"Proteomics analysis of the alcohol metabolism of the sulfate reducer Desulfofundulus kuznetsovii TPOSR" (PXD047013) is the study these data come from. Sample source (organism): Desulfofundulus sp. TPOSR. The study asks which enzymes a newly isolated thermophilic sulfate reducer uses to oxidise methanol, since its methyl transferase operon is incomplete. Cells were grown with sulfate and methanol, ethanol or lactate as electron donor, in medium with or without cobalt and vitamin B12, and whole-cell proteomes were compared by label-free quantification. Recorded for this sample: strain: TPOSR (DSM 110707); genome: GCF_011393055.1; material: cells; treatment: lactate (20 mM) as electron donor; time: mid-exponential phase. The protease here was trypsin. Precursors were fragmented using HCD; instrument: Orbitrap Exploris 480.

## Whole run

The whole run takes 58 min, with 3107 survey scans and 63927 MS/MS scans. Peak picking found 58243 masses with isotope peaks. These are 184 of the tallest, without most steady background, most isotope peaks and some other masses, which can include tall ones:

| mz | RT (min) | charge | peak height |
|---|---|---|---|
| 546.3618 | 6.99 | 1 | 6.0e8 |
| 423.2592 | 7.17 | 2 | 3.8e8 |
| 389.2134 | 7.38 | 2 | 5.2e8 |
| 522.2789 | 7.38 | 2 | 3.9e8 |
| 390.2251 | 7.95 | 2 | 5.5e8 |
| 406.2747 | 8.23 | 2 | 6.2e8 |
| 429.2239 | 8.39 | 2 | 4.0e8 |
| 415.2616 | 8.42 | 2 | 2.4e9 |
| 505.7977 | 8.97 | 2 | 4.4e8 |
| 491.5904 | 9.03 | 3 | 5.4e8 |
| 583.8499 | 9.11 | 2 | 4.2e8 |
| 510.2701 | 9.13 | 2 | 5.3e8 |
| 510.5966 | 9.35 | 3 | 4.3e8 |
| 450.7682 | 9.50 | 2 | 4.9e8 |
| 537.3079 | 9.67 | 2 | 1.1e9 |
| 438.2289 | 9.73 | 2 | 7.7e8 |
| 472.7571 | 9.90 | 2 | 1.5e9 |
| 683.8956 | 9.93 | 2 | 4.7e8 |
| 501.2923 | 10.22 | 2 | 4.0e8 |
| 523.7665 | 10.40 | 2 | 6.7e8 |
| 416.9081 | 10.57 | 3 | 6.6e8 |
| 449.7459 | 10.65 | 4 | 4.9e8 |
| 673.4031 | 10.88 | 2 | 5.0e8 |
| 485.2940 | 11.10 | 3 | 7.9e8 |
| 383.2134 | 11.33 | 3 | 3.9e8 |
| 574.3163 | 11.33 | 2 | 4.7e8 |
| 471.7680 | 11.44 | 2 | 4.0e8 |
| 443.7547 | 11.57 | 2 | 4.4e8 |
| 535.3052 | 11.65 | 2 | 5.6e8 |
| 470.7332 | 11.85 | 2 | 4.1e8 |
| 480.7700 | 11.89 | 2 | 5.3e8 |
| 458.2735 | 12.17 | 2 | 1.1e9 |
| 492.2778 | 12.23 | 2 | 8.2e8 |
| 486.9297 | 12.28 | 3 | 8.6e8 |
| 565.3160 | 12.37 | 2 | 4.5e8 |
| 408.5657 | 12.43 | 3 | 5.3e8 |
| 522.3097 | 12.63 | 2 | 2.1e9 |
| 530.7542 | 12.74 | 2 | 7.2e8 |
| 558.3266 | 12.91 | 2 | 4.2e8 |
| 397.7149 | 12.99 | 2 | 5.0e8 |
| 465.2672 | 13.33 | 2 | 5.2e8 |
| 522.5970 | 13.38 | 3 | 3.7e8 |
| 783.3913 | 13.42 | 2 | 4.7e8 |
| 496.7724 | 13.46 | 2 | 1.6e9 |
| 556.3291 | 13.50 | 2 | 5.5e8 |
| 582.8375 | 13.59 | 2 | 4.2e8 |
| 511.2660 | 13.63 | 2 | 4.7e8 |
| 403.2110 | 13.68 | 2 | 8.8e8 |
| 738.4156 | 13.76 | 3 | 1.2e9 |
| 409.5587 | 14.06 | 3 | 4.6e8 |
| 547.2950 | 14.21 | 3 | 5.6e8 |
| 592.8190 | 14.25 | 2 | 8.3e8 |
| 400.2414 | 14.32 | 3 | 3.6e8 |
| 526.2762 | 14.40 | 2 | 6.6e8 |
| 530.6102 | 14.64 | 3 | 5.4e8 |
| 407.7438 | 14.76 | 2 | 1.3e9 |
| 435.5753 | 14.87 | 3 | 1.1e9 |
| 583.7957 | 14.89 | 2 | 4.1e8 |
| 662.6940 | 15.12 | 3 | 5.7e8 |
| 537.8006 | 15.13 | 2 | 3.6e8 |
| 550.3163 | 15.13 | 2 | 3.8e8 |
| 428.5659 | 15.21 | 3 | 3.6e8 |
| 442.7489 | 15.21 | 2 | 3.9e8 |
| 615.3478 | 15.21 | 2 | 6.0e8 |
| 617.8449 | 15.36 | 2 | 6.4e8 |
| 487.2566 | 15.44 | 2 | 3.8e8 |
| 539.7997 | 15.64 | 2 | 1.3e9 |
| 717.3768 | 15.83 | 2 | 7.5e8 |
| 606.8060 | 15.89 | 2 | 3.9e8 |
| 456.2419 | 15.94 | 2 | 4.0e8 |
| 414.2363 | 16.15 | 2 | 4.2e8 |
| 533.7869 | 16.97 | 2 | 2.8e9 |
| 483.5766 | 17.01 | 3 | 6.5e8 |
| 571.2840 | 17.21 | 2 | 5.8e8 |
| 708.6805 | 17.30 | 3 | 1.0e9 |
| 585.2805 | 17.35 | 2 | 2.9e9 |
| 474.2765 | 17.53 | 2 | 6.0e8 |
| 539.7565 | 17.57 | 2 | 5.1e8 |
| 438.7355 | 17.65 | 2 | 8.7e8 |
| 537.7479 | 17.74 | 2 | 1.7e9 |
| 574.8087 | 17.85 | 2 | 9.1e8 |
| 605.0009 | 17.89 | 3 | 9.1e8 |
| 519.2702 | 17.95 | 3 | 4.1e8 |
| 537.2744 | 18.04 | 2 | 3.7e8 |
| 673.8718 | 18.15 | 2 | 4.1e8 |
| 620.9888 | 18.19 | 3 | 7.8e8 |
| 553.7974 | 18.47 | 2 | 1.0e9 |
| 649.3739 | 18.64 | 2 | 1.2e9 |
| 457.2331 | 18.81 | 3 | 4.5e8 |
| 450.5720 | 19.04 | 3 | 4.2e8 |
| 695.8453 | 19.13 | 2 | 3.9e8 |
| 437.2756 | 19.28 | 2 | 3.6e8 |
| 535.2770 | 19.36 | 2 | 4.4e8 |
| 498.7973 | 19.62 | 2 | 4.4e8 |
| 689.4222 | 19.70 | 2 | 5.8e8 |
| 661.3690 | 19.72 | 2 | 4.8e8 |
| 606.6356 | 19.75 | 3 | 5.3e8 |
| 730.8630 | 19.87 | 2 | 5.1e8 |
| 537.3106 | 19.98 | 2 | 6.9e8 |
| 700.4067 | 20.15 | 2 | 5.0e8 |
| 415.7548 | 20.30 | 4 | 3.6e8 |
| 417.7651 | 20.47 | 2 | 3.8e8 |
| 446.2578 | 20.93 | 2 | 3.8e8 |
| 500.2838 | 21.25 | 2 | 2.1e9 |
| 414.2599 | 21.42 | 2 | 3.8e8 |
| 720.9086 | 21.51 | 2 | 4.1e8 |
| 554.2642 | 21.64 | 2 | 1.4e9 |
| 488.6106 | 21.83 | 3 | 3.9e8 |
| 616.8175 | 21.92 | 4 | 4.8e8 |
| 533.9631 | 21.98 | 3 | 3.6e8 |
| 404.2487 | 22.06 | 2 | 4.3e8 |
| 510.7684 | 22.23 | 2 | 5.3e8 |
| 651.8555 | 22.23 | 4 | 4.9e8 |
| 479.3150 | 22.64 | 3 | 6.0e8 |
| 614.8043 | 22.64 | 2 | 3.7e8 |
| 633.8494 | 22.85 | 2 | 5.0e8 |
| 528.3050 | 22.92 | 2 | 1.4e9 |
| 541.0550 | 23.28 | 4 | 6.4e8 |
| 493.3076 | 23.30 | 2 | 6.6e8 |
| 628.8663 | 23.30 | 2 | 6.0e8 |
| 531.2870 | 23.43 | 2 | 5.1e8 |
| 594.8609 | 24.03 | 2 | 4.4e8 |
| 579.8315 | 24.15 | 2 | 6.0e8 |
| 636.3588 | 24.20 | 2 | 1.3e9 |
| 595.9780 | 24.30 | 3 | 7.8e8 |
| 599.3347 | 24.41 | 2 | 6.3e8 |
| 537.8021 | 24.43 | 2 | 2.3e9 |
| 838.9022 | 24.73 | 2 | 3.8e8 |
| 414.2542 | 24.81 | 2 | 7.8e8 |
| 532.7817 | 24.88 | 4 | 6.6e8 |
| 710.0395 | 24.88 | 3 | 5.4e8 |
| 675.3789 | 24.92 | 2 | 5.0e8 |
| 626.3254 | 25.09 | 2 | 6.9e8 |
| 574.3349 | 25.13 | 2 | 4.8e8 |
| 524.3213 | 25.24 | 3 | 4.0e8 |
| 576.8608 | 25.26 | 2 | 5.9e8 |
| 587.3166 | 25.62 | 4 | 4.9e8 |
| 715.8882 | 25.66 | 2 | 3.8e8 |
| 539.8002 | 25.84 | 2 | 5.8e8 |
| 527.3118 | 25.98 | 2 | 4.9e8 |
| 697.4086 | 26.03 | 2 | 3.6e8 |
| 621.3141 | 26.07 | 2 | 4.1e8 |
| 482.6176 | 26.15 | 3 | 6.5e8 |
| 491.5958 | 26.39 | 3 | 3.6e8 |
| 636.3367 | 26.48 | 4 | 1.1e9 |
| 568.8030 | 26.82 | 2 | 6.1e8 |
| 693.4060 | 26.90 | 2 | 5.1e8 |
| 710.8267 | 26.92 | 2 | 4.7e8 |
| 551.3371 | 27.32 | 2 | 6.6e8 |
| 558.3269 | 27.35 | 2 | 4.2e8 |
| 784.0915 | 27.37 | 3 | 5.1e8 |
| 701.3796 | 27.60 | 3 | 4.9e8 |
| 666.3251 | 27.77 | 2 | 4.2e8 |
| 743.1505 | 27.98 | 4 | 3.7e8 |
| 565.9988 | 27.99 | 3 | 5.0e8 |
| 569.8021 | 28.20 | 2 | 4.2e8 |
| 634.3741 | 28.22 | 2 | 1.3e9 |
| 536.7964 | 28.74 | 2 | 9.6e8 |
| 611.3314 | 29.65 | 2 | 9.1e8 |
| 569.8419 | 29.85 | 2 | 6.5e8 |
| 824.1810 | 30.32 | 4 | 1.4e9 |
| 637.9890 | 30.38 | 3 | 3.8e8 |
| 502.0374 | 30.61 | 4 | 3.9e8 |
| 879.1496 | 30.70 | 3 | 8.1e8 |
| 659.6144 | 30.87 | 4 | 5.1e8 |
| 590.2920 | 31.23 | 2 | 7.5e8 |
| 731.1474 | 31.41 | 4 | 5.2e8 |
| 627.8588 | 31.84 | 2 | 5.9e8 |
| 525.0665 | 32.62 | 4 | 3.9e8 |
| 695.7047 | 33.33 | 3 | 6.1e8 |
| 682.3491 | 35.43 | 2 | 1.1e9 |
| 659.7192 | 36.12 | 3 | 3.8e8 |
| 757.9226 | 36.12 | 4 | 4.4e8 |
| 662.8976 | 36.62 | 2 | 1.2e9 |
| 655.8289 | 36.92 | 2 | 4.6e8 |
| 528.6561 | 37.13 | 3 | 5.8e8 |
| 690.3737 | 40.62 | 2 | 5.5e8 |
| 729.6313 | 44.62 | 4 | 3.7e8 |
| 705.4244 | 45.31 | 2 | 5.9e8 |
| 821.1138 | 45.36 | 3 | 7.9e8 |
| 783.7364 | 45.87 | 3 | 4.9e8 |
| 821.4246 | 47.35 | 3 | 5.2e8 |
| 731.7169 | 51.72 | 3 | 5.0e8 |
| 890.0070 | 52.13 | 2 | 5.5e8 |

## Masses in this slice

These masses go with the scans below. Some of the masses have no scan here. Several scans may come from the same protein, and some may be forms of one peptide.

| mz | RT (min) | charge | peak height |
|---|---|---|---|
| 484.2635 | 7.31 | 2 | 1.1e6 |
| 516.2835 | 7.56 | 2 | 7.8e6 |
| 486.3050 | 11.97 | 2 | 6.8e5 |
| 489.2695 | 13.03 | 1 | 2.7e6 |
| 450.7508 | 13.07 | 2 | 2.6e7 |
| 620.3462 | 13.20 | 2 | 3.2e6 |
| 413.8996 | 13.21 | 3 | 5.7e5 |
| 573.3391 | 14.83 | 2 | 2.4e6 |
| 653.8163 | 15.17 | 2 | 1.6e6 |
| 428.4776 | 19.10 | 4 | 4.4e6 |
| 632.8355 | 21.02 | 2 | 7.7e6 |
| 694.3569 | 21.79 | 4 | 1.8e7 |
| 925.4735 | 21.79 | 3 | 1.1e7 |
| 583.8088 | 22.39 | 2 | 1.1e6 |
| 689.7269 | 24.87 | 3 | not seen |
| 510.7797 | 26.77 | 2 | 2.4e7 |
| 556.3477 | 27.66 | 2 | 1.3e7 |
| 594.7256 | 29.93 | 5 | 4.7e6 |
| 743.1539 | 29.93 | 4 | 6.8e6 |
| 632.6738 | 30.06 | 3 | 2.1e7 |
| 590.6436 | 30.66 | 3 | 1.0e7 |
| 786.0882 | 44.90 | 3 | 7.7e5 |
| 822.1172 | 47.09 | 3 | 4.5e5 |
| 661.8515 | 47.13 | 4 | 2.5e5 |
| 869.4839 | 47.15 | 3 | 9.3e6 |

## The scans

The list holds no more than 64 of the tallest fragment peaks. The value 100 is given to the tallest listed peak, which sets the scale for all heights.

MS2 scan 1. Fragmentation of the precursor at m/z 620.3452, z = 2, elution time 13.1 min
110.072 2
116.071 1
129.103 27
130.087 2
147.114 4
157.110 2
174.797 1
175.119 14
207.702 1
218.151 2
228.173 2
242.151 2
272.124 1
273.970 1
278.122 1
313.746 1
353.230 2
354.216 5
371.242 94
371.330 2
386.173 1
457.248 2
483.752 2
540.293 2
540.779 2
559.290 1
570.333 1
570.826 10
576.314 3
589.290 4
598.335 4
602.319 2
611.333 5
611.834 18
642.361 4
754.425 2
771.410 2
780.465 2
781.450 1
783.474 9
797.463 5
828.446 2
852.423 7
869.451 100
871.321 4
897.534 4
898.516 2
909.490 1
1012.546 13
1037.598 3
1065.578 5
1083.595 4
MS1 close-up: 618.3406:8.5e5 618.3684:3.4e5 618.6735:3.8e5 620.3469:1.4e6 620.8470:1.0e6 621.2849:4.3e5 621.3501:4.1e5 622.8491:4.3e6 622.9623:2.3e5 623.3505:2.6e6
Peak labels: 157.110 -> y1-H2O, 175.119 -> y1, 242.151 -> int(IQ), 272.124 -> int(GVD), 353.230 -> y3-H2O, 354.216 -> y3-NH3, 371.242 -> y3, 483.752 -> b9^2, 598.335 -> b5, 611.333 -> precursor-H2O^2, 611.834 -> precursor-NH3^2, 642.361 -> y6, 754.425 -> b7, 771.410 -> y7, 852.423 -> b8-NH3, 869.451 -> b8, 1012.546 -> y9, 1065.578 -> b10, 1083.595 -> y10
Best match: RAIQEGVDPVR (prob. 0.99)
Protein: Adenine deaminase (ade, A0A1M6IH43, Desulfofundulus thermosubterraneus)

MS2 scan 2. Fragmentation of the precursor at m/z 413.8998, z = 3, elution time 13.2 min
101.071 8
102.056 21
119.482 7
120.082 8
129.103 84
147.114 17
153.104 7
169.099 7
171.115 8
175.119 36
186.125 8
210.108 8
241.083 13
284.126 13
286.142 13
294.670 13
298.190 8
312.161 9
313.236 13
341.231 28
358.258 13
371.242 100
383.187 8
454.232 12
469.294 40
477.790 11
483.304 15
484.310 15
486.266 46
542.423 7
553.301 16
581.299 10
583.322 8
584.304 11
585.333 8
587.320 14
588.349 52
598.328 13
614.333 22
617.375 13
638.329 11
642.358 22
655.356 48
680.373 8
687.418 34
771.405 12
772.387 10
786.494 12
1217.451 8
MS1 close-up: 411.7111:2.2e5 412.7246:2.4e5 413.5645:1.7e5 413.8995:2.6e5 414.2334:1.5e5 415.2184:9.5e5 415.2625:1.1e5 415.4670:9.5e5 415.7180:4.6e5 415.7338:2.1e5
Same neutral mass as scan 1, at another charge and at about the same time. Recurring here: that scan's b5, y1, y3, y6 and y7.
Peak labels: 101.071 -> imm. Q, 102.056 -> imm. E, 175.119 -> y1, 186.125 -> y3^2, 286.142 -> int(EGV), 313.236 -> a3, 341.231 -> b3, 371.242 -> y3, 469.294 -> b4, 486.266 -> y4, 581.299 -> b5-NH3, 585.333 -> y5, 598.328 -> b5, 638.329 -> b6-NH3, 642.358 -> y6, 655.356 -> b6, 771.405 -> y7
Best match: RAIQEGVDPVR (prob. 0.99)
Protein: Adenine deaminase (ade, A0A1M6IH43, Desulfofundulus thermosubterraneus)

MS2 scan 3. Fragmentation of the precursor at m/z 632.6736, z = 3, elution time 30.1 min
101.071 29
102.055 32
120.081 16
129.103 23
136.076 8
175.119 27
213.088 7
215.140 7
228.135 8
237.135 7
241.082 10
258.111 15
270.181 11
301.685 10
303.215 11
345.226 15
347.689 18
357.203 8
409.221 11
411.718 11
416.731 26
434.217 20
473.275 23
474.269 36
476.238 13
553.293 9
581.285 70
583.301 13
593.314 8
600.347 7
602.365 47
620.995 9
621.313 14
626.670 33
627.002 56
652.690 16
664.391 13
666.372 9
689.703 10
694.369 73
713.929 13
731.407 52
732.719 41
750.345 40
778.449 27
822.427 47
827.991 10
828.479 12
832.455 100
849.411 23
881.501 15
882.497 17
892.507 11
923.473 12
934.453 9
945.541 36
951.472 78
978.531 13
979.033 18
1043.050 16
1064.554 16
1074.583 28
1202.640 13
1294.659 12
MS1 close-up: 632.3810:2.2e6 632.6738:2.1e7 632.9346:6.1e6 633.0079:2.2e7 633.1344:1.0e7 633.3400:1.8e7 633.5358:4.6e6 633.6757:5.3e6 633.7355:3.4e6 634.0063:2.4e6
Peak labels: 101.071 -> a2, 102.055 -> imm. E, 129.103 -> y1-H2O, 136.076 -> imm. Y, 411.718 -> b8^2, 416.731 -> y7^2, 473.275 -> y8^2, 476.238 -> b9^2, 593.314 -> y10-NH3^2, 626.670 -> precursor-H2O^3, 627.002 -> precursor-NH3^3, 822.427 -> b8, 832.455 -> y7, 923.473 -> a9, 934.453 -> b9-NH3, 945.541 -> y8, 951.472 -> b9, 1064.554 -> b10, 1074.583 -> y9, 1202.640 -> y10
Best match: GATSLTYKELINSLEEK (prob. 0.30); or something else (prob. 0.70)
Protein: TIGR00269 family protein (SAMN02745219_02461, A0A1M6IZD4, Desulfofundulus thermosubterraneus), if the peptide is right

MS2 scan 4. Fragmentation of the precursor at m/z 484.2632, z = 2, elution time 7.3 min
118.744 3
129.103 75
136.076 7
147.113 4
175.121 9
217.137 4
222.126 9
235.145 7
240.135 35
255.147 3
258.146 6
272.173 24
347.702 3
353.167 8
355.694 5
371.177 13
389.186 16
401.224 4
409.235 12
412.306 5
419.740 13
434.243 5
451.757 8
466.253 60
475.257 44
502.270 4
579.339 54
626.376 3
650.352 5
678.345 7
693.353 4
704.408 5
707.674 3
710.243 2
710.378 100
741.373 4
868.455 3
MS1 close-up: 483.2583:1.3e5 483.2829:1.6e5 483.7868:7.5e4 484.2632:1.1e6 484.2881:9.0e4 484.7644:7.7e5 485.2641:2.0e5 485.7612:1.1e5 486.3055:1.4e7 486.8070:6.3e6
Peak labels: 175.121 -> y1, 240.135 -> b2-H2O, 255.147 -> y2-NH3, 258.146 -> b2, 272.173 -> y2, 355.694 -> y6^2, 371.177 -> b3-H2O, 389.186 -> b3, 409.235 -> y3, 419.740 -> y7^2, 466.253 -> y4, 475.257 -> precursor-H2O^2, 502.270 -> b4, 579.339 -> y5, 678.345 -> b6-H2O, 693.353 -> y6-NH3, 710.378 -> y6
Best match: EKMLGHPR (prob. 0.99)
Protein: Putative radical SAM enzyme, TIGR03279 family (SAMN02745219_02026, A0A1M6HI74, Desulfofundulus thermosubterraneus)

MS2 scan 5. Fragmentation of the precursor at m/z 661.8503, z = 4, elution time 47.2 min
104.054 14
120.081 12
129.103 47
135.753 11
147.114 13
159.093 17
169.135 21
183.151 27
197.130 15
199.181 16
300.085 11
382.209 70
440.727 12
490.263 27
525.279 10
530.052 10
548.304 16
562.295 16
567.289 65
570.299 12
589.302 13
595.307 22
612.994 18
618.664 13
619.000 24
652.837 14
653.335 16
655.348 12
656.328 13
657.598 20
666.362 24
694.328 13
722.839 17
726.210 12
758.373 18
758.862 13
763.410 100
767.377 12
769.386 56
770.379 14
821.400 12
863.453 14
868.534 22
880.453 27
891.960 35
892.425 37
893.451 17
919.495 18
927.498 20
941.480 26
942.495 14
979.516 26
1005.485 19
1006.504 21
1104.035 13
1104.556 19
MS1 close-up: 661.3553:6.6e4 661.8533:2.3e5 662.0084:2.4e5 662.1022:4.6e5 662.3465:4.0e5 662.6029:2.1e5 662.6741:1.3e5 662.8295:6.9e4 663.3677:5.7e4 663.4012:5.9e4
Peak labels: 382.209 -> y7^2, 567.289 -> y5, 589.302 -> int(PVASYA), 657.598 -> precursor-NH3^4, 666.362 -> y6, 763.410 -> y7, 821.400 -> y16^2, 863.453 -> b16^2, 891.960 -> b17^2, 919.495 -> y9, 941.480 -> b18^2
Best match: KPIPPILEDLAQTVGDGVPVASYAR and a calcium ion in place of two protons (+37.947 Da), position not fixed by the fragments (prob. 0.40); or something else (prob. 0.60)
Protein: L-fuculose-phosphate aldolase (SAMN02745219_01218, A0A1M6EJD1, Desulfofundulus thermosubterraneus), if the peptide is right

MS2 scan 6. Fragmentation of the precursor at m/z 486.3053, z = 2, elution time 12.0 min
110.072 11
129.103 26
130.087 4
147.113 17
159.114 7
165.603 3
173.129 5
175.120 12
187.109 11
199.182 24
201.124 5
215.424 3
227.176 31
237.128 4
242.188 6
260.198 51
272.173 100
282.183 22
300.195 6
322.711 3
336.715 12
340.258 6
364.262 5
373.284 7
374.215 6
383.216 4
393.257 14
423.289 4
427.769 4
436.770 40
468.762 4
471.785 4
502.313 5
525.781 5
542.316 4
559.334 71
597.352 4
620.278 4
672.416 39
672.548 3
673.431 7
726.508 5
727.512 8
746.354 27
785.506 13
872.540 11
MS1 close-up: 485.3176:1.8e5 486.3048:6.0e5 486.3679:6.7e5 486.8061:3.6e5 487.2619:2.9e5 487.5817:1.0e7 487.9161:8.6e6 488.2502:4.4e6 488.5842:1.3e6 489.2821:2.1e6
Peak labels: 159.114 -> a2, 173.129 -> int(SL-CO), 175.120 -> y1, 187.109 -> b2, 199.182 -> int(LI-CO), 201.124 -> int(SL), 227.176 -> int(LI), 282.183 -> b3-H2O, 300.195 -> b3, 336.715 -> y6^2, 374.215 -> y3, 393.257 -> y7^2, 427.769 -> y8-H2O^2, 436.770 -> y8^2, 502.313 -> y4, 559.334 -> y5, 672.416 -> y6, 785.506 -> y7, 872.540 -> y8
Best match: VSLIGKQAR (prob. 0.99)
Protein: Amino acid/amide ABC transporter substrate-binding protein, HAAT family (SAMN02745219_00937, A0A1M6DJ32, Desulfofundulus thermosubterraneus)

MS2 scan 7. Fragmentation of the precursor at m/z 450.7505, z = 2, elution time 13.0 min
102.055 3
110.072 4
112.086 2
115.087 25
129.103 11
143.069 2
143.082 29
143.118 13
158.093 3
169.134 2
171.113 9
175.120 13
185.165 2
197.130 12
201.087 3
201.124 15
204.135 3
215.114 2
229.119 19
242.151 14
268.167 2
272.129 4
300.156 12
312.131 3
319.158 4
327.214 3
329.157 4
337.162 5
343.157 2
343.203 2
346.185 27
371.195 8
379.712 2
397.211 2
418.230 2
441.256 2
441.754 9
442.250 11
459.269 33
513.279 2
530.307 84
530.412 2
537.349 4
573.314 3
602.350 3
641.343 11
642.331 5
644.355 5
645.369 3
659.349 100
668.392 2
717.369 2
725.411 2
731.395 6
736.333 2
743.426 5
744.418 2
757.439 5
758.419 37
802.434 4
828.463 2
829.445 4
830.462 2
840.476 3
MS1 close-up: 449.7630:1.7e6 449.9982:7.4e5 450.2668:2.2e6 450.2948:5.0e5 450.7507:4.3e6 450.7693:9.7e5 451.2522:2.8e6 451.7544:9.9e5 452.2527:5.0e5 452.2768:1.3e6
Peak labels: 102.055 -> imm. E, 112.086 -> imm. R-NH3, 115.087 -> a2, 143.082 -> b2, 143.118 -> int(AV-CO), 158.093 -> y1-NH3, 171.113 -> int(AV), 175.120 -> y1, 201.087 -> int(EA), 201.124 -> int(VE-CO), 229.119 -> int(VE), 242.151 -> b3, 300.156 -> int(AVE), 329.157 -> y3-NH3, 346.185 -> y3, 371.195 -> b4, 379.712 -> y7^2, 441.256 -> y4-H2O, 459.269 -> y4, 513.279 -> y5-NH3, 530.307 -> y5, 641.343 -> y6-H2O, 659.349 -> y6, 758.419 -> y7
Best match: AAVEALGNR (prob. 0.99)
Protein: L-fuculose-phosphate aldolase (SAMN02745219_01218, A0A1M6EJD1, Desulfofundulus thermosubterraneus)

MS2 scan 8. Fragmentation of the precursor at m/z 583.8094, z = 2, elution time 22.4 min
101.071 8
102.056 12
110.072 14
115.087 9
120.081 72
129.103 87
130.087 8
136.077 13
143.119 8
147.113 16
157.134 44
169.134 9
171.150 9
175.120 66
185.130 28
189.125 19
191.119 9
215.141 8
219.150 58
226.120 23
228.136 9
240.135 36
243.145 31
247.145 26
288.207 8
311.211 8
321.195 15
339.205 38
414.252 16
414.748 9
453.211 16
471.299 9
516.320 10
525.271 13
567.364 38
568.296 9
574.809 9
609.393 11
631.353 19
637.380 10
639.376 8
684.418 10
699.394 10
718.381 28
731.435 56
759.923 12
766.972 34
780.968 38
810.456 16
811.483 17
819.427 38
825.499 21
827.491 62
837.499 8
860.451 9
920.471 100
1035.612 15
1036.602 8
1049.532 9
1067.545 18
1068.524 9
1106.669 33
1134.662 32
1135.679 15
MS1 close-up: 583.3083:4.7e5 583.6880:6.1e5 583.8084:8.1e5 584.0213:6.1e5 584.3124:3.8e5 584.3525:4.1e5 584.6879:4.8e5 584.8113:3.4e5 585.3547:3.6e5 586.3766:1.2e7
Peak labels: 102.056 -> imm. E, 120.081 -> imm. F, 175.120 -> y1, 219.150 -> a2, 247.145 -> b2, 288.207 -> y2, 516.320 -> y4, 525.271 -> y9-H2O^2, 574.809 -> precursor-H2O^2, 631.353 -> y5, 718.381 -> y6, 819.427 -> y7, 920.471 -> y8, 1049.532 -> y9-H2O, 1067.545 -> y9
Best match: VFTTSDEVLR (prob. 0.99)
Protein: Flagellar hook protein FlgE (SAMN02745219_01578, A0A1M6FWZ1, Desulfofundulus thermosubterraneus)

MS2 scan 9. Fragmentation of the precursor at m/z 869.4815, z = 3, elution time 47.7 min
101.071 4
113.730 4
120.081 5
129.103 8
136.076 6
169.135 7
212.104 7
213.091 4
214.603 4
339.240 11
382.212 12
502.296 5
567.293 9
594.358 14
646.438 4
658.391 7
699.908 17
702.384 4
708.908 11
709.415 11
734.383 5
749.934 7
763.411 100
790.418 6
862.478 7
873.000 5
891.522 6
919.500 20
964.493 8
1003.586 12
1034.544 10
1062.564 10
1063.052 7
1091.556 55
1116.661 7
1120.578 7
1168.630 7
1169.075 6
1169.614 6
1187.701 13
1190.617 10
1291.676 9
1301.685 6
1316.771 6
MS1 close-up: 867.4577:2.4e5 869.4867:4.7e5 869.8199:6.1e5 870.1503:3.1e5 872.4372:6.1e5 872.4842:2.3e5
Peak labels: 101.071 -> imm. Q, 136.076 -> imm. Y, 339.240 -> b3, 382.212 -> y7^2, 502.296 -> b9^2, 567.293 -> y5, 594.358 -> b11^2, 646.438 -> b6, 658.391 -> b12^2, 699.908 -> b13-H2O^2, 708.908 -> b13^2, 709.415 -> b13^2+i, 749.934 -> b14-NH3^2, 763.411 -> y7, 862.478 -> y8, 919.500 -> y9, 1003.586 -> b9, 1034.544 -> y10, 1091.556 -> y11, 1116.661 -> b10, 1187.701 -> b11, 1190.617 -> y12, 1291.676 -> y13
Best match: KPIPPILEDLAQTVGDGVPVASYAR (prob. 0.99)
Protein: L-fuculose-phosphate aldolase (SAMN02745219_01218, A0A1M6EJD1, Desulfofundulus thermosubterraneus)

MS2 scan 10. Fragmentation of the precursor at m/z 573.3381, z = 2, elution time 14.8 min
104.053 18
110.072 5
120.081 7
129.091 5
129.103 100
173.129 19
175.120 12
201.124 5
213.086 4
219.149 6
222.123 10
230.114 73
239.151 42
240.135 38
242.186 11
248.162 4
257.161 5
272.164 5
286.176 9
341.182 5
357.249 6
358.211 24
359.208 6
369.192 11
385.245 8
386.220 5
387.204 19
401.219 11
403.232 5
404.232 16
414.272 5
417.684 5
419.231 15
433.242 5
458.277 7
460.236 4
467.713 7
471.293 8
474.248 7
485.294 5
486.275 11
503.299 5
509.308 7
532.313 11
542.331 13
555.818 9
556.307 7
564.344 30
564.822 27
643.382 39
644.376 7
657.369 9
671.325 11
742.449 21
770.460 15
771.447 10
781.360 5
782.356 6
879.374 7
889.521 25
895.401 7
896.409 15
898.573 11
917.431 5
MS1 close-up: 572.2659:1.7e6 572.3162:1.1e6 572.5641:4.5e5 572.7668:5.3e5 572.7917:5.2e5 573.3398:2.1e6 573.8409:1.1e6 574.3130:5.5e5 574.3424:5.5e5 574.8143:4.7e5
Peak labels: 120.081 -> imm. F, 173.129 -> int(VT-CO), 201.124 -> int(VT), 213.086 -> y2-NH3, 230.114 -> y2, 239.151 -> b2-H2O, 240.135 -> b2-NH3, 242.186 -> int(IK), 257.161 -> b2, 272.164 -> int(VTA), 286.176 -> int(TAI), 341.182 -> y3-NH3, 358.211 -> y3, 385.245 -> int(VTAI), 386.220 -> b3-H2O, 387.204 -> b3-NH3, 404.232 -> b3, 414.272 -> int(TAIK), 419.231 -> int(FVTA), 471.293 -> y4, 485.294 -> b4-H2O, 486.275 -> b4-NH3, 503.299 -> b4, 509.308 -> y9^2, 542.331 -> y5, 564.822 -> precursor-NH3^2, 643.382 -> y6, 657.369 -> b6-H2O, 742.449 -> y7, 770.460 -> b7-H2O, 771.447 -> b7-NH3, 889.521 -> y8
Best match: QKFVTAIKPN (prob. 0.99)
Protein: Amino acid/amide ABC transporter substrate-binding protein, HAAT family (SAMN02745219_00937, A0A1M6DJ32, Desulfofundulus thermosubterraneus)

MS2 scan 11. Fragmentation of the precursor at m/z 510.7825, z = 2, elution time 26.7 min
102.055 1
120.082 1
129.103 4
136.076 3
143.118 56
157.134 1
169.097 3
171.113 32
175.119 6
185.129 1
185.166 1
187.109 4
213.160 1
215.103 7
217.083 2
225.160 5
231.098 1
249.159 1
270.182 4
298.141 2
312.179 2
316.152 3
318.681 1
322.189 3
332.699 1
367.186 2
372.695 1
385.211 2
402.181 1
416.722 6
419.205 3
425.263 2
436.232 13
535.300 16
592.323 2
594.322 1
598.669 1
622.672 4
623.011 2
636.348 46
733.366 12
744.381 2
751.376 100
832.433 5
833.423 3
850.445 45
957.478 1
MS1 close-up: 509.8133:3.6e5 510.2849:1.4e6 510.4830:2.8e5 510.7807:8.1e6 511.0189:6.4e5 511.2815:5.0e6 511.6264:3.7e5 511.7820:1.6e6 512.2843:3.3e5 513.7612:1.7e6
Peak labels: 120.082 -> imm. F, 143.118 -> a2, 171.113 -> b2, 175.119 -> y1, 185.166 -> int(LV-CO), 187.109 -> int(VD-CO), 213.160 -> int(LV), 215.103 -> int(VD), 217.083 -> int(DT), 270.182 -> b3, 298.141 -> int(VDT-H2O), 316.152 -> int(VDT), 318.681 -> y5^2, 322.189 -> y2, 367.186 -> y6-H2O^2, 385.211 -> b4, 416.722 -> y7-H2O^2, 419.205 -> y3-NH3, 436.232 -> y3, 535.300 -> y4, 636.348 -> y5, 733.366 -> y6-H2O, 751.376 -> y6, 832.433 -> y7-H2O, 833.423 -> y7-NH3, 850.445 -> y7
Best match: GLVDTVNFR (prob. 0.90)
Protein: Adenine deaminase (ade, A0A1M6IH43, Desulfofundulus thermosubterraneus)

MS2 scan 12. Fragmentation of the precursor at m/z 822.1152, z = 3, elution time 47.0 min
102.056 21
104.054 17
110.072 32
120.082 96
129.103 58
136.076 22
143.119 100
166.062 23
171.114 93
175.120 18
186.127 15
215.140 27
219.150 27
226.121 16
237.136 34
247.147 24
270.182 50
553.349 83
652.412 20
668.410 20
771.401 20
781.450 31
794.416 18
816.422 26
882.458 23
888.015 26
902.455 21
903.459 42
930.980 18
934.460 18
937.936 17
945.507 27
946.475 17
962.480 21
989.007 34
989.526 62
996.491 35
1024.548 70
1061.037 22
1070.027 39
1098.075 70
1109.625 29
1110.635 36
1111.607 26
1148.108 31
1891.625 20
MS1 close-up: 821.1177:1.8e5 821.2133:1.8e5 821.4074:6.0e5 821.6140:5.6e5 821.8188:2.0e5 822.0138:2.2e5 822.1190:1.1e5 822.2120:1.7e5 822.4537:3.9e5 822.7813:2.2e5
Peak labels: 102.056 -> imm. E, 120.082 -> imm. F, 136.076 -> imm. Y, 143.119 -> a2, 171.114 -> b2, 175.120 -> y1, 219.150 -> int(VF-CO), 247.147 -> int(VF), 270.182 -> b3, 553.349 -> y5, 652.412 -> y6, 668.410 -> y12^2, 781.450 -> y7, 816.422 -> precursor-NH3^3, 945.507 -> y16^2, 989.007 -> y17^2, 996.491 -> b18-NH3^2, 1024.548 -> y18^2, 1098.075 -> y19^2, 1109.625 -> y10, 1110.635 -> y10+i
Best match: AVVFASDEFYLLAEKEVPPALR (prob. 0.99)
Protein: Putative radical SAM enzyme, TIGR03279 family (SAMN02745219_02026, A0A1M6HI74, Desulfofundulus thermosubterraneus)

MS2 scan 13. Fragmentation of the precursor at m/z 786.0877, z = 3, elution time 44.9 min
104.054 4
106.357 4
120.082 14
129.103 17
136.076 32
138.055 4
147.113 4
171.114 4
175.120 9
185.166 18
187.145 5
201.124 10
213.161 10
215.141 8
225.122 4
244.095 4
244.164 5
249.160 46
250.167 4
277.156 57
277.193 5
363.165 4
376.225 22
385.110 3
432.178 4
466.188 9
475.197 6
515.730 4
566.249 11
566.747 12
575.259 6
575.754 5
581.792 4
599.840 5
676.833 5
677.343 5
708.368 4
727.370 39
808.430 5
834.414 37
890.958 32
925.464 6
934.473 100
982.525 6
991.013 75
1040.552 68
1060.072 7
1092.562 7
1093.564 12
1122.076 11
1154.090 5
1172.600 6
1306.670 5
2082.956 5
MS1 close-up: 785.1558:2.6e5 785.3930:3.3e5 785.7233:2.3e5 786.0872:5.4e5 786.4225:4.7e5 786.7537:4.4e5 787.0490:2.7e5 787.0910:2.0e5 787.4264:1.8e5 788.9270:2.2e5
Peak labels: 104.054 -> imm. M, 136.076 -> imm. Y, 175.120 -> y1, 185.166 -> int(VL-CO), 201.124 -> int(LS), 213.161 -> int(VL), 249.160 -> a2, 277.156 -> b2, 376.225 -> b3, 727.370 -> y12^2, 834.414 -> y14^2, 890.958 -> y15^2, 925.464 -> y16-H2O^2, 934.473 -> y16^2, 991.013 -> y17^2, 1040.552 -> y18^2, 1122.076 -> y19^2, 1172.600 -> y10-NH3
Best match: LYVLSLVDTYGSN[Deamidated]MQQIVRR (prob. 0.40); or LYVLSLVDTYGSNMQ[Deamidated]QIVRR (prob. 0.20); or LYVLSLVDTYGSNMQQ[Deamidated]IVRR (prob. 0.20); or something else (prob. 0.20)
Protein: TIGR00269 family protein (SAMN02745219_02461, A0A1M6IZD4, Desulfofundulus thermosubterraneus)

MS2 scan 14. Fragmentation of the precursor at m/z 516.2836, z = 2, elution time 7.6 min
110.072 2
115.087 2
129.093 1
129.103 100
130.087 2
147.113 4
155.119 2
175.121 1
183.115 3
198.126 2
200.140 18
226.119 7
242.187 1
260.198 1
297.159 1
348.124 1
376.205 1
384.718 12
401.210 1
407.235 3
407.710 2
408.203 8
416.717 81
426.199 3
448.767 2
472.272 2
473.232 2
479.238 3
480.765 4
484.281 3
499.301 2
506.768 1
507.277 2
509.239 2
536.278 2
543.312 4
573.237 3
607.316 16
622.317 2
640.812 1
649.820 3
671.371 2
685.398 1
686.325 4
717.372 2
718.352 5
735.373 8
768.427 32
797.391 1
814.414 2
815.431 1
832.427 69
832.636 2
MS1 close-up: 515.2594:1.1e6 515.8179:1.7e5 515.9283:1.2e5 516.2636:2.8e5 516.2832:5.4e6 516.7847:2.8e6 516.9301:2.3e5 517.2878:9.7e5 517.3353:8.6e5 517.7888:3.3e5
Peak labels: 129.103 -> y1-H2O, 130.087 -> y1-NH3, 147.113 -> y1, 183.115 -> b2-NH3, 198.126 -> int(PQ-CO), 200.140 -> b2, 226.119 -> int(PQ), 242.187 -> y2-H2O, 260.198 -> y2, 297.159 -> int(PQA), 348.124 -> int(AEM[Oxidation]), 384.718 -> y7-CH4SO^2, 407.235 -> y3, 407.710 -> y7-H2O^2, 408.203 -> y7-NH3^2, 416.717 -> y7^2, 426.199 -> int(PQAE), 448.767 -> y8-CH4SO^2, 480.765 -> y8^2, 484.281 -> precursor-CH4SO^2, 507.277 -> precursor-H2O^2, 536.278 -> y4, 543.312 -> y5-CH4SO, 573.237 -> int(PQAEM[Oxidation]), 607.316 -> y5, 671.371 -> y6-CH4SO, 686.325 -> int(PQAEM[Oxidation]L), 718.352 -> y6-NH3, 735.373 -> y6, 768.427 -> y7-CH4SO, 814.414 -> y7-H2O, 832.427 -> y7
Best match: AKPQAEM[Oxidation]LK (prob. 0.99)
Protein: DUF1634 domain-containing protein (SAMN02745219_00281, A0A1M6B2Y6, Desulfofundulus thermosubterraneus)

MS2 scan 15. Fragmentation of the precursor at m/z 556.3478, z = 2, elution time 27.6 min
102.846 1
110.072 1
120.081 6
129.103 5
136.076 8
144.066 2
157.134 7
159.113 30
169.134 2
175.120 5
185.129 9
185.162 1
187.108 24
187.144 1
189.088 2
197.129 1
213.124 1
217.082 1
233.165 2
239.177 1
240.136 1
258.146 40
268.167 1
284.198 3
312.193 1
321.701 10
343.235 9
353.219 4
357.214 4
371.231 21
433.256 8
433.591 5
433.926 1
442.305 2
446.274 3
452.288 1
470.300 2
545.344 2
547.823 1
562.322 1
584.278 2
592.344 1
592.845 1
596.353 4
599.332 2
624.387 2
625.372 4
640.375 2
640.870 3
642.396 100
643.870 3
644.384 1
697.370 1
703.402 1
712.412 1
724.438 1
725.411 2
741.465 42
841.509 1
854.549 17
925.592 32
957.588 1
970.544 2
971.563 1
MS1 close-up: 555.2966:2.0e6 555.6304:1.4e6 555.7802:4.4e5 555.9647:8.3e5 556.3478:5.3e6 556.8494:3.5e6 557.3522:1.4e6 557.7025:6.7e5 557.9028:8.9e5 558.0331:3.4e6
Peak labels: 157.134 -> int(AI-CO), 159.113 -> a2, 169.134 -> int(VP-CO), 175.120 -> y1, 185.129 -> int(AI), 187.108 -> b2, 197.129 -> int(VP), 240.136 -> b3-H2O, 258.146 -> b3, 284.198 -> int(VAI), 321.701 -> y6^2, 343.235 -> a4, 353.219 -> b4-H2O, 371.231 -> b4, 442.305 -> a5, 446.274 -> y4, 452.288 -> b5-H2O, 470.300 -> b5, 545.344 -> y5, 624.387 -> y6-H2O, 625.372 -> y6-NH3, 642.396 -> y6, 724.438 -> y7-NH3, 741.465 -> y7, 854.549 -> y8, 925.592 -> y9
Best match: SVAIVPVGLTR (prob. 0.99)
Protein: Putative radical SAM enzyme, TIGR03279 family (SAMN02745219_02026, A0A1M6HI74, Desulfofundulus thermosubterraneus)

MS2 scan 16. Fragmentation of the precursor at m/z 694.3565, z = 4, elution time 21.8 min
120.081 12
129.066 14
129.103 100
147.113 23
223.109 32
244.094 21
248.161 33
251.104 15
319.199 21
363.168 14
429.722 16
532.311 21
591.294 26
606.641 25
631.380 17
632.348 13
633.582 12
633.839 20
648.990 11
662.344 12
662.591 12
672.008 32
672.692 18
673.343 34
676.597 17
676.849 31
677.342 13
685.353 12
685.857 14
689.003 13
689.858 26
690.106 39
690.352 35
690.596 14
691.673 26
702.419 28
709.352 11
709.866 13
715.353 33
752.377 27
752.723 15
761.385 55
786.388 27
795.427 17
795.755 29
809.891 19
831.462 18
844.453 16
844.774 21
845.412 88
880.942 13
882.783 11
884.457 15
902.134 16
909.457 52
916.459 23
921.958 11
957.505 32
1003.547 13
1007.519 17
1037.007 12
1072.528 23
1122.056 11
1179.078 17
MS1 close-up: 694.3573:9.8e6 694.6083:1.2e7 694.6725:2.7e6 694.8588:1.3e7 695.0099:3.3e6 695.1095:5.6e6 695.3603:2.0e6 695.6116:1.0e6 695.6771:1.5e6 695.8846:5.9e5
Peak labels: 120.081 -> imm. F, 129.066 -> b2, 129.103 -> y1-H2O, 147.113 -> y1, 244.094 -> b3, 248.161 -> y2, 319.199 -> y3, 429.722 -> b8^2, 532.311 -> y5, 591.294 -> b16^3, 606.641 -> y17^3, 631.380 -> y6, 632.348 -> b6, 633.582 -> y23^4, 662.344 -> y24^4, 662.591 -> y24^4+i, 676.597 -> y25^4, 676.849 -> y25^4+i, 685.857 -> y13-H2O^2, 689.858 -> precursor-H2O^4, 690.106 -> precursor-NH3^4, 690.352 -> precursor-NH3^4+i, 691.673 -> b19^3, 702.419 -> y7, 715.353 -> b20^3, 752.377 -> y14^2, 752.723 -> y21^3, 761.385 -> b7, 786.388 -> b22^3, 795.427 -> y22^3, 795.755 -> y22^3+i, 809.891 -> y15^2, 831.462 -> y8, 844.453 -> y23^3, 845.412 -> y16^2, 882.783 -> y24^3, 909.457 -> y17^2, 921.958 -> b17^2, 957.505 -> b9, 1003.547 -> y10, 1007.519 -> y19^2, 1037.007 -> b19^2, 1072.528 -> b20^2, 1122.056 -> b21^2, 1179.078 -> b22^2
Best match: AGDFKIEPVKADDRNDATEAVNVATK (prob. 0.99)
Protein: Amino acid/amide ABC transporter substrate-binding protein, HAAT family (SAMN02745219_00937, A0A1M6DJ32, Desulfofundulus thermosubterraneus)

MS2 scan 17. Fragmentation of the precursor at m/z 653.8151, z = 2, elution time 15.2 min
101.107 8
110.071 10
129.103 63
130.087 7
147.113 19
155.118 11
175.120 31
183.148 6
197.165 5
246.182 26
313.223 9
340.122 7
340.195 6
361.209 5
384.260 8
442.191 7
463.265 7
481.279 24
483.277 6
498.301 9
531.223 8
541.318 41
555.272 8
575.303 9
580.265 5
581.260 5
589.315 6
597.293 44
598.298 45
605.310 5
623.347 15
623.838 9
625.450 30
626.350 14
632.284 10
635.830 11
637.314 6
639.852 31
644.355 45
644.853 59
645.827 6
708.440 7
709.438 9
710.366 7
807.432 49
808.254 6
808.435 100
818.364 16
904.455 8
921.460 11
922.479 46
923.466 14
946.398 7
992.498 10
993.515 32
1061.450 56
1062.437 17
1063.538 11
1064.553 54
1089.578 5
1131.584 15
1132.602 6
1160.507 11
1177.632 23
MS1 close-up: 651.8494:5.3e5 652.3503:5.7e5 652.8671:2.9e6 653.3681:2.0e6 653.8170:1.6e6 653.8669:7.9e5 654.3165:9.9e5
Peak labels: 101.107 -> imm. K, 129.103 -> y1-H2O, 130.087 -> y1-NH3, 147.113 -> y1, 246.182 -> y2, 361.209 -> y3, 632.284 -> b6, 818.364 -> b7, 1061.450 -> b9, 1160.507 -> b10
Best match: MREGSAWQDVK (prob. 0.80); or something else (prob. 0.20)
Protein: Adenine deaminase (ade, A0A1M6IH43, Desulfofundulus thermosubterraneus), if the peptide is right

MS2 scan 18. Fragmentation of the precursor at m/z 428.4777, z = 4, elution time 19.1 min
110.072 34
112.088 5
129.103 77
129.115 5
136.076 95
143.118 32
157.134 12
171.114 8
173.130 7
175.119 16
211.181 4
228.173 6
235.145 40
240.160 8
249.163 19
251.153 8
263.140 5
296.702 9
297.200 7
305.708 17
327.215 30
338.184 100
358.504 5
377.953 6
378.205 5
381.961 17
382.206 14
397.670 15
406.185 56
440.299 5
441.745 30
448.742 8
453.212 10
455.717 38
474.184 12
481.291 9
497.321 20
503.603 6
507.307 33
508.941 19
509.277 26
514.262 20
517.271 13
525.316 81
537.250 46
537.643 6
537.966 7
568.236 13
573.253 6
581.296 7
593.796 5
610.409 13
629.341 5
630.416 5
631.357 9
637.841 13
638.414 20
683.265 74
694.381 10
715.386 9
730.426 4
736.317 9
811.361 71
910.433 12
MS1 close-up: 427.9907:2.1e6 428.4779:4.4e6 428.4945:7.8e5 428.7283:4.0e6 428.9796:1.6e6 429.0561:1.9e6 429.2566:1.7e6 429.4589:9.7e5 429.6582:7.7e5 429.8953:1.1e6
Peak labels: 112.088 -> imm. R-NH3, 129.115 -> imm. R, 136.076 -> imm. Y, 143.118 -> a2, 171.114 -> b2, 175.119 -> y1, 228.173 -> int(VK), 235.145 -> int(YV-CO), 263.140 -> int(YV), 327.215 -> b3, 338.184 -> y2, 358.504 -> y8^3, 378.205 -> int(TLY), 397.670 -> y6-NH3^2, 406.185 -> y6^2, 453.212 -> y3, 455.717 -> y7^2, 474.184 -> int(KDDD), 497.321 -> a5, 507.307 -> b5-H2O, 514.262 -> y12^3, 525.316 -> b5, 537.250 -> y8^2, 568.236 -> y4, 593.796 -> y9^2, 683.265 -> y5, 811.361 -> y6, 910.433 -> y7
Best match: GLRPTLYVKDDDYR (prob. 0.99)
Protein: Putative radical SAM enzyme, TIGR03279 family (SAMN02745219_02026, A0A1M6HI74, Desulfofundulus thermosubterraneus)

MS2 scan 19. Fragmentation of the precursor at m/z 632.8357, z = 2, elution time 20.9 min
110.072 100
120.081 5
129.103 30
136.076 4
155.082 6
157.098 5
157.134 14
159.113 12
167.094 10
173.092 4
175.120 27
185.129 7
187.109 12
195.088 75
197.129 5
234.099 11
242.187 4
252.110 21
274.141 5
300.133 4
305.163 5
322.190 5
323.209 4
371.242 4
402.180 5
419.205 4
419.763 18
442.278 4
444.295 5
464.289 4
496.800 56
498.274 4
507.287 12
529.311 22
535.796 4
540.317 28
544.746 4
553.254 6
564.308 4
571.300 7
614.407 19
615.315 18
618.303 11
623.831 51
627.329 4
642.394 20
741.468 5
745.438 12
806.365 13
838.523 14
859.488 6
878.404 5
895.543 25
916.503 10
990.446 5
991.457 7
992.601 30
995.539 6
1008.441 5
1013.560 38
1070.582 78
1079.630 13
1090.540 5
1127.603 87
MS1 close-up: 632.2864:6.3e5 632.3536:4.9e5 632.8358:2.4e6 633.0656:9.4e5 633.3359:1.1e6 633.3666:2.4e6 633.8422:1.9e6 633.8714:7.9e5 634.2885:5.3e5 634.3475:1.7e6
Peak labels: 110.072 -> imm. H, 155.082 -> int(GP), 167.094 -> a2, 175.120 -> y1, 195.088 -> b2, 234.099 -> b3-H2O, 252.110 -> b3, 402.180 -> b9-H2O^2, 444.295 -> y4, 507.287 -> y10^2, 535.796 -> y11^2, 564.308 -> y12^2, 614.407 -> y6, 623.831 -> precursor-H2O^2, 745.438 -> y7, 859.488 -> y8, 878.404 -> b10, 916.503 -> y9, 1013.560 -> y10, 1070.582 -> y11, 1090.540 -> b12, 1127.603 -> y12
Best match: HGGPGNMGLGLVR (prob. 0.99)
Protein: Adenine deaminase (ade, A0A1M6IH43, Desulfofundulus thermosubterraneus)

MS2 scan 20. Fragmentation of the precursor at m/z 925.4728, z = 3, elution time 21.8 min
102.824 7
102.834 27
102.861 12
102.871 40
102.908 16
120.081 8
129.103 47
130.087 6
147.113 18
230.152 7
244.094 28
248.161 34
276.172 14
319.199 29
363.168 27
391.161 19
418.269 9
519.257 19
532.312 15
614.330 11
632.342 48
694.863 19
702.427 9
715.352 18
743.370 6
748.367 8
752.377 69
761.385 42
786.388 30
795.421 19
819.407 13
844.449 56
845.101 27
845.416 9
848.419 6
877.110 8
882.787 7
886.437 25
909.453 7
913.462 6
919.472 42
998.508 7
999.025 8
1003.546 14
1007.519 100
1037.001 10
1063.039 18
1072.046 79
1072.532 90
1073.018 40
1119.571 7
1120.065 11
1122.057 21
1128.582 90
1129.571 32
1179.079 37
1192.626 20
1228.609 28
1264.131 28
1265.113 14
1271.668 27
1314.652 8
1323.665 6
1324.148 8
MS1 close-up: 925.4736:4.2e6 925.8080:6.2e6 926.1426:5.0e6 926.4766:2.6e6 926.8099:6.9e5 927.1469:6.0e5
Same neutral mass as scan 16, at another charge and at about the same time. Recurring here: that scan's y5, y10, y14^2, y16^2, y17^2, y19^2, y23^3 and y24^3.
Peak labels: 120.081 -> imm. F, 129.103 -> y1-H2O, 130.087 -> y1-NH3, 147.113 -> y1, 230.152 -> y2-H2O, 244.094 -> b3, 248.161 -> y2, 276.172 -> int(FK), 319.199 -> y3, 363.168 -> a4, 391.161 -> b4, 418.269 -> y4, 519.257 -> b5, 532.312 -> y5, 614.330 -> b6-H2O, 632.342 -> b6, 694.863 -> y13^2, 743.370 -> b7-H2O, 752.377 -> y14^2, 761.385 -> b7, 844.449 -> y23^3, 845.416 -> y16^2, 882.787 -> y24^3, 886.437 -> b16^2, 909.453 -> y17^2, 919.472 -> precursor-H2O^3, 998.508 -> y19-H2O^2, 1003.546 -> y10, 1007.519 -> y19^2, 1037.001 -> b19^2, 1063.039 -> y20-H2O^2, 1072.046 -> y20^2, 1119.571 -> y21-H2O^2, 1120.065 -> y21-NH3^2, 1122.057 -> b21^2, 1128.582 -> y21^2, 1179.079 -> b22^2, 1192.626 -> y22^2, 1228.609 -> b23^2, 1264.131 -> b24^2, 1271.668 -> b12, 1314.652 -> b25^2, 1323.665 -> y24^2
Best match: AGDFKIEPVKADDRNDATEAVNVATK (prob. 0.99)
Protein: Amino acid/amide ABC transporter substrate-binding protein, HAAT family (SAMN02745219_00937, A0A1M6DJ32, Desulfofundulus thermosubterraneus)

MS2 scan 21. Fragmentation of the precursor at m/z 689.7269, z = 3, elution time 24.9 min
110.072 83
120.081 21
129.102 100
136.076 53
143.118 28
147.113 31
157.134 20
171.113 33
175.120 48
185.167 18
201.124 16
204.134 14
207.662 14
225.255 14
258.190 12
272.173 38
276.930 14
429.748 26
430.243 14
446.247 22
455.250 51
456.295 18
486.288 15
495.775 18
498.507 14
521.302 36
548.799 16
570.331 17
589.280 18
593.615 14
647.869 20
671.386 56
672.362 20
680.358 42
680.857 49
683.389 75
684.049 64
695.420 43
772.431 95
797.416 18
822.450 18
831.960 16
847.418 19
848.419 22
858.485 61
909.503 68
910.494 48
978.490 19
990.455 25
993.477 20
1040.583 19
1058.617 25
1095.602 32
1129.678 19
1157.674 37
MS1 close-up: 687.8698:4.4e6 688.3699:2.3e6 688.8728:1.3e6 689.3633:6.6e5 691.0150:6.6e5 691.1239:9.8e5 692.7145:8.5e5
Peak labels: 110.072 -> imm. H, 136.076 -> imm. Y, 175.120 -> y1, 201.124 -> int(LS), 429.748 -> b7^2, 446.247 -> y8-H2O^2, 455.250 -> y8^2, 456.295 -> y4, 486.288 -> b8^2, 495.775 -> y9-H2O^2, 570.331 -> y5, 647.869 -> b11^2, 671.386 -> y6, 683.389 -> precursor-H2O^3, 695.420 -> b6, 772.431 -> y7, 797.416 -> b14-NH3^2, 858.485 -> b7, 909.503 -> y8, 1040.583 -> b9-H2O, 1058.617 -> b9, 1095.602 -> y10, 1129.678 -> a10, 1157.674 -> b10
Best match: QRLSPLYISVHTTNPALR isolated at M+1 (prob. 0.99)
Protein: Putative radical SAM enzyme, TIGR03279 family (SAMN02745219_02026, A0A1M6HI74, Desulfofundulus thermosubterraneus)

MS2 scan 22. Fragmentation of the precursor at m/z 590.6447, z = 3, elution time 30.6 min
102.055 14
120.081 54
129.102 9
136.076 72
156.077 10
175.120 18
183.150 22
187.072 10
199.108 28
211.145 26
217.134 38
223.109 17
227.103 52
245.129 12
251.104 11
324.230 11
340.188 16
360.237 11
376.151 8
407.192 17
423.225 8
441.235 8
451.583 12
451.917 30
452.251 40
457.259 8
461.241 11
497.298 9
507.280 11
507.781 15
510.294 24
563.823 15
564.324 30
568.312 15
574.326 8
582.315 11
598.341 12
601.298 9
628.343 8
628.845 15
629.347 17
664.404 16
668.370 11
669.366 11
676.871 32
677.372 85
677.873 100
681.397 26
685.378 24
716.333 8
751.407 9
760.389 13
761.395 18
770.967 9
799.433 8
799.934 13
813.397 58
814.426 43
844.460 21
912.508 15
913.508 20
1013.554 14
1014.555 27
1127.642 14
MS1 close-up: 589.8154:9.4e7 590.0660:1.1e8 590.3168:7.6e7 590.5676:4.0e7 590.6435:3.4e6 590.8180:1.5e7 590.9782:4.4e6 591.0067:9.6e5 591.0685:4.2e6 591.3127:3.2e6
Peak labels: 129.102 -> y1-H2O, 136.076 -> imm. Y, 407.192 -> y6^2, 568.312 -> b5, 601.298 -> y4, 681.397 -> b6, 716.333 -> y5, 844.460 -> b7
Best match: KNPDILYLPDYYQK (prob. 0.90)
Protein: Amino acid/amide ABC transporter substrate-binding protein, HAAT family (SAMN02745219_00937, A0A1M6DJ32, Desulfofundulus thermosubterraneus)

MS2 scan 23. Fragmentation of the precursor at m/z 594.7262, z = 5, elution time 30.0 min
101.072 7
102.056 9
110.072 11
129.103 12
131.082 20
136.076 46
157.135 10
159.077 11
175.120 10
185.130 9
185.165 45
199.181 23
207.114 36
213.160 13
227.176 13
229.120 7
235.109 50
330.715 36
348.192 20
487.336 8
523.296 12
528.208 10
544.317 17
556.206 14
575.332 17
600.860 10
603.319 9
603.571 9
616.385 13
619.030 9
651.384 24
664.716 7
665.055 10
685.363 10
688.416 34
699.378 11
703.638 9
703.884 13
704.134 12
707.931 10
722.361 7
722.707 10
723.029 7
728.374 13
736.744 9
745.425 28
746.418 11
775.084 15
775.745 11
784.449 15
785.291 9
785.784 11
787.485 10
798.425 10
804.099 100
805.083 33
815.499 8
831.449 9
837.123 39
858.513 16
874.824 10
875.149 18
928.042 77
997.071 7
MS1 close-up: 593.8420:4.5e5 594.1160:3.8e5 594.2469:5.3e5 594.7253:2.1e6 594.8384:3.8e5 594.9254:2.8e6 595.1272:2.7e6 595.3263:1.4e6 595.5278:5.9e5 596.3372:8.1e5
Peak labels: 102.056 -> imm. E, 110.072 -> imm. H, 136.076 -> imm. Y, 157.135 -> int(AI-CO), 175.120 -> y1, 185.130 -> int(AI), 185.165 -> int(LV-CO), 199.181 -> int(IL-CO), 207.114 -> a2, 213.160 -> int(LV), 227.176 -> int(IL), 235.109 -> b2, 348.192 -> b3, 544.317 -> y9^2, 600.860 -> y10^2, 619.030 -> y16^3, 651.384 -> y11^2, 664.716 -> y17^3, 665.055 -> y17^3+i, 707.931 -> y12^2, 736.744 -> y19^3, 775.084 -> y20^3, 804.099 -> y21^3, 837.123 -> y22^3, 928.042 -> y16^2
Best match: YAILVSDDTHPETLLTLGHLNHVVRR (prob. 0.99)
Protein: Adenine deaminase (ade, A0A1M6IH43, Desulfofundulus thermosubterraneus)

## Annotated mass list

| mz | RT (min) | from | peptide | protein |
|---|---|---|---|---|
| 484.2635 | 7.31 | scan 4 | EKMLGHPR | Putative radical SAM enzyme, TIGR03279 family (A0A1M6HI74) |
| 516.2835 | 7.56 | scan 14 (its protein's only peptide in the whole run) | AKPQAEM[Oxidation]LK | DUF1634 domain-containing protein (A0A1M6B2Y6) (rests on one peptide) |
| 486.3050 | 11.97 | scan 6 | VSLIGKQAR | Amino acid/amide ABC transporter substrate-binding protein, HAAT family (A0A1M6DJ32) |
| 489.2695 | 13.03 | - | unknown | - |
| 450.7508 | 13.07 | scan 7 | AAVEALGNR | L-fuculose-phosphate aldolase (A0A1M6EJD1) |
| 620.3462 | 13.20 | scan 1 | RAIQEGVDPVR | ade |
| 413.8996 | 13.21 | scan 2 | RAIQEGVDPVR | ade |
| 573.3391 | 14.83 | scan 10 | QKFVTAIKPN | Amino acid/amide ABC transporter substrate-binding protein, HAAT family (A0A1M6DJ32) |
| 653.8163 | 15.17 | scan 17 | MREGSAWQDVK (uncertain) | ade, if the peptide is right |
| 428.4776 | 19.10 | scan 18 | GLRPTLYVKDDDYR | Putative radical SAM enzyme, TIGR03279 family (A0A1M6HI74) |
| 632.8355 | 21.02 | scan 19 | HGGPGNMGLGLVR | ade |
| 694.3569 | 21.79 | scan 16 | AGDFKIEPVKADDRNDATEAVNVATK | Amino acid/amide ABC transporter substrate-binding protein, HAAT family (A0A1M6DJ32) |
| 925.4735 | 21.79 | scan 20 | AGDFKIEPVKADDRNDATEAVNVATK | Amino acid/amide ABC transporter substrate-binding protein, HAAT family (A0A1M6DJ32) |
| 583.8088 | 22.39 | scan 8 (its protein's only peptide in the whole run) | VFTTSDEVLR | Flagellar hook protein FlgE (A0A1M6FWZ1) (rests on one peptide) |
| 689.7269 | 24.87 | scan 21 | QRLSPLYISVHTTNPALR isolated at M+1 | Putative radical SAM enzyme, TIGR03279 family (A0A1M6HI74) |
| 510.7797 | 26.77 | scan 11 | GLVDTVNFR | ade |
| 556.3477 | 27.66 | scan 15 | SVAIVPVGLTR | Putative radical SAM enzyme, TIGR03279 family (A0A1M6HI74) |
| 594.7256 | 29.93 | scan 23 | YAILVSDDTHPETLLTLGHLNHVVRR | ade |
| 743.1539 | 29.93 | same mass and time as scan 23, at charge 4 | YAILVSDDTHPETLLTLGHLNHVVRR | ade |
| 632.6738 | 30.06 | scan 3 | GATSLTYKELINSLEEK (only a guess) | TIGR00269 family protein (A0A1M6IZD4), if the peptide is right |
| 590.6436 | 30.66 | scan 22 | KNPDILYLPDYYQK | Amino acid/amide ABC transporter substrate-binding protein, HAAT family (A0A1M6DJ32) |
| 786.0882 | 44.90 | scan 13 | LYVLSLVDTYGSN[Deamidated]MQQIVRR (site uncertain) | TIGR00269 family protein (A0A1M6IZD4) |
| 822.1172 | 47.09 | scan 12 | AVVFASDEFYLLAEKEVPPALR | Putative radical SAM enzyme, TIGR03279 family (A0A1M6HI74) |
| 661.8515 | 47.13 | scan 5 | KPIPPILEDLAQTVGDGVPVASYAR with a calcium ion in place of two protons (+37.947 Da); the site is not settled (only a guess) | L-fuculose-phosphate aldolase (A0A1M6EJD1), if the peptide is right |
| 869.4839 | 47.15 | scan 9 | KPIPPILEDLAQTVGDGVPVASYAR | L-fuculose-phosphate aldolase (A0A1M6EJD1) |

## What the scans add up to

- Scans 1, 2, 11, 19 and 23: 4 peptides of Adenine deaminase (ade, A0A1M6IH43, Desulfofundulus thermosubterraneus). These scans cover residues 282-317, 457-469 and 583-591 of its 601 residues. Scan 17 may belong here too.
- Scans 4, 12, 15, 18 and 21: 5 peptides of Putative radical SAM enzyme, TIGR03279 family (SAMN02745219_02026, A0A1M6HI74, Desulfofundulus thermosubterraneus). These scans cover residues 105-118, 143-168, 218-228 and 265-286 of its 436 residues.
- Scans 6, 10, 16, 20 and 22: 4 peptides of Amino acid/amide ABC transporter substrate-binding protein, HAAT family (SAMN02745219_00937, A0A1M6DJ32, Desulfofundulus thermosubterraneus). These scans cover residues 74-99, 232-254 and 380-389 of its 389 residues.
- Scans 7 and 9: 2 peptides of L-fuculose-phosphate aldolase (SAMN02745219_01218, A0A1M6EJD1, Desulfofundulus thermosubterraneus). These scans cover residues 111-135 and 144-152 of its 233 residues. Scan 5 may belong here too.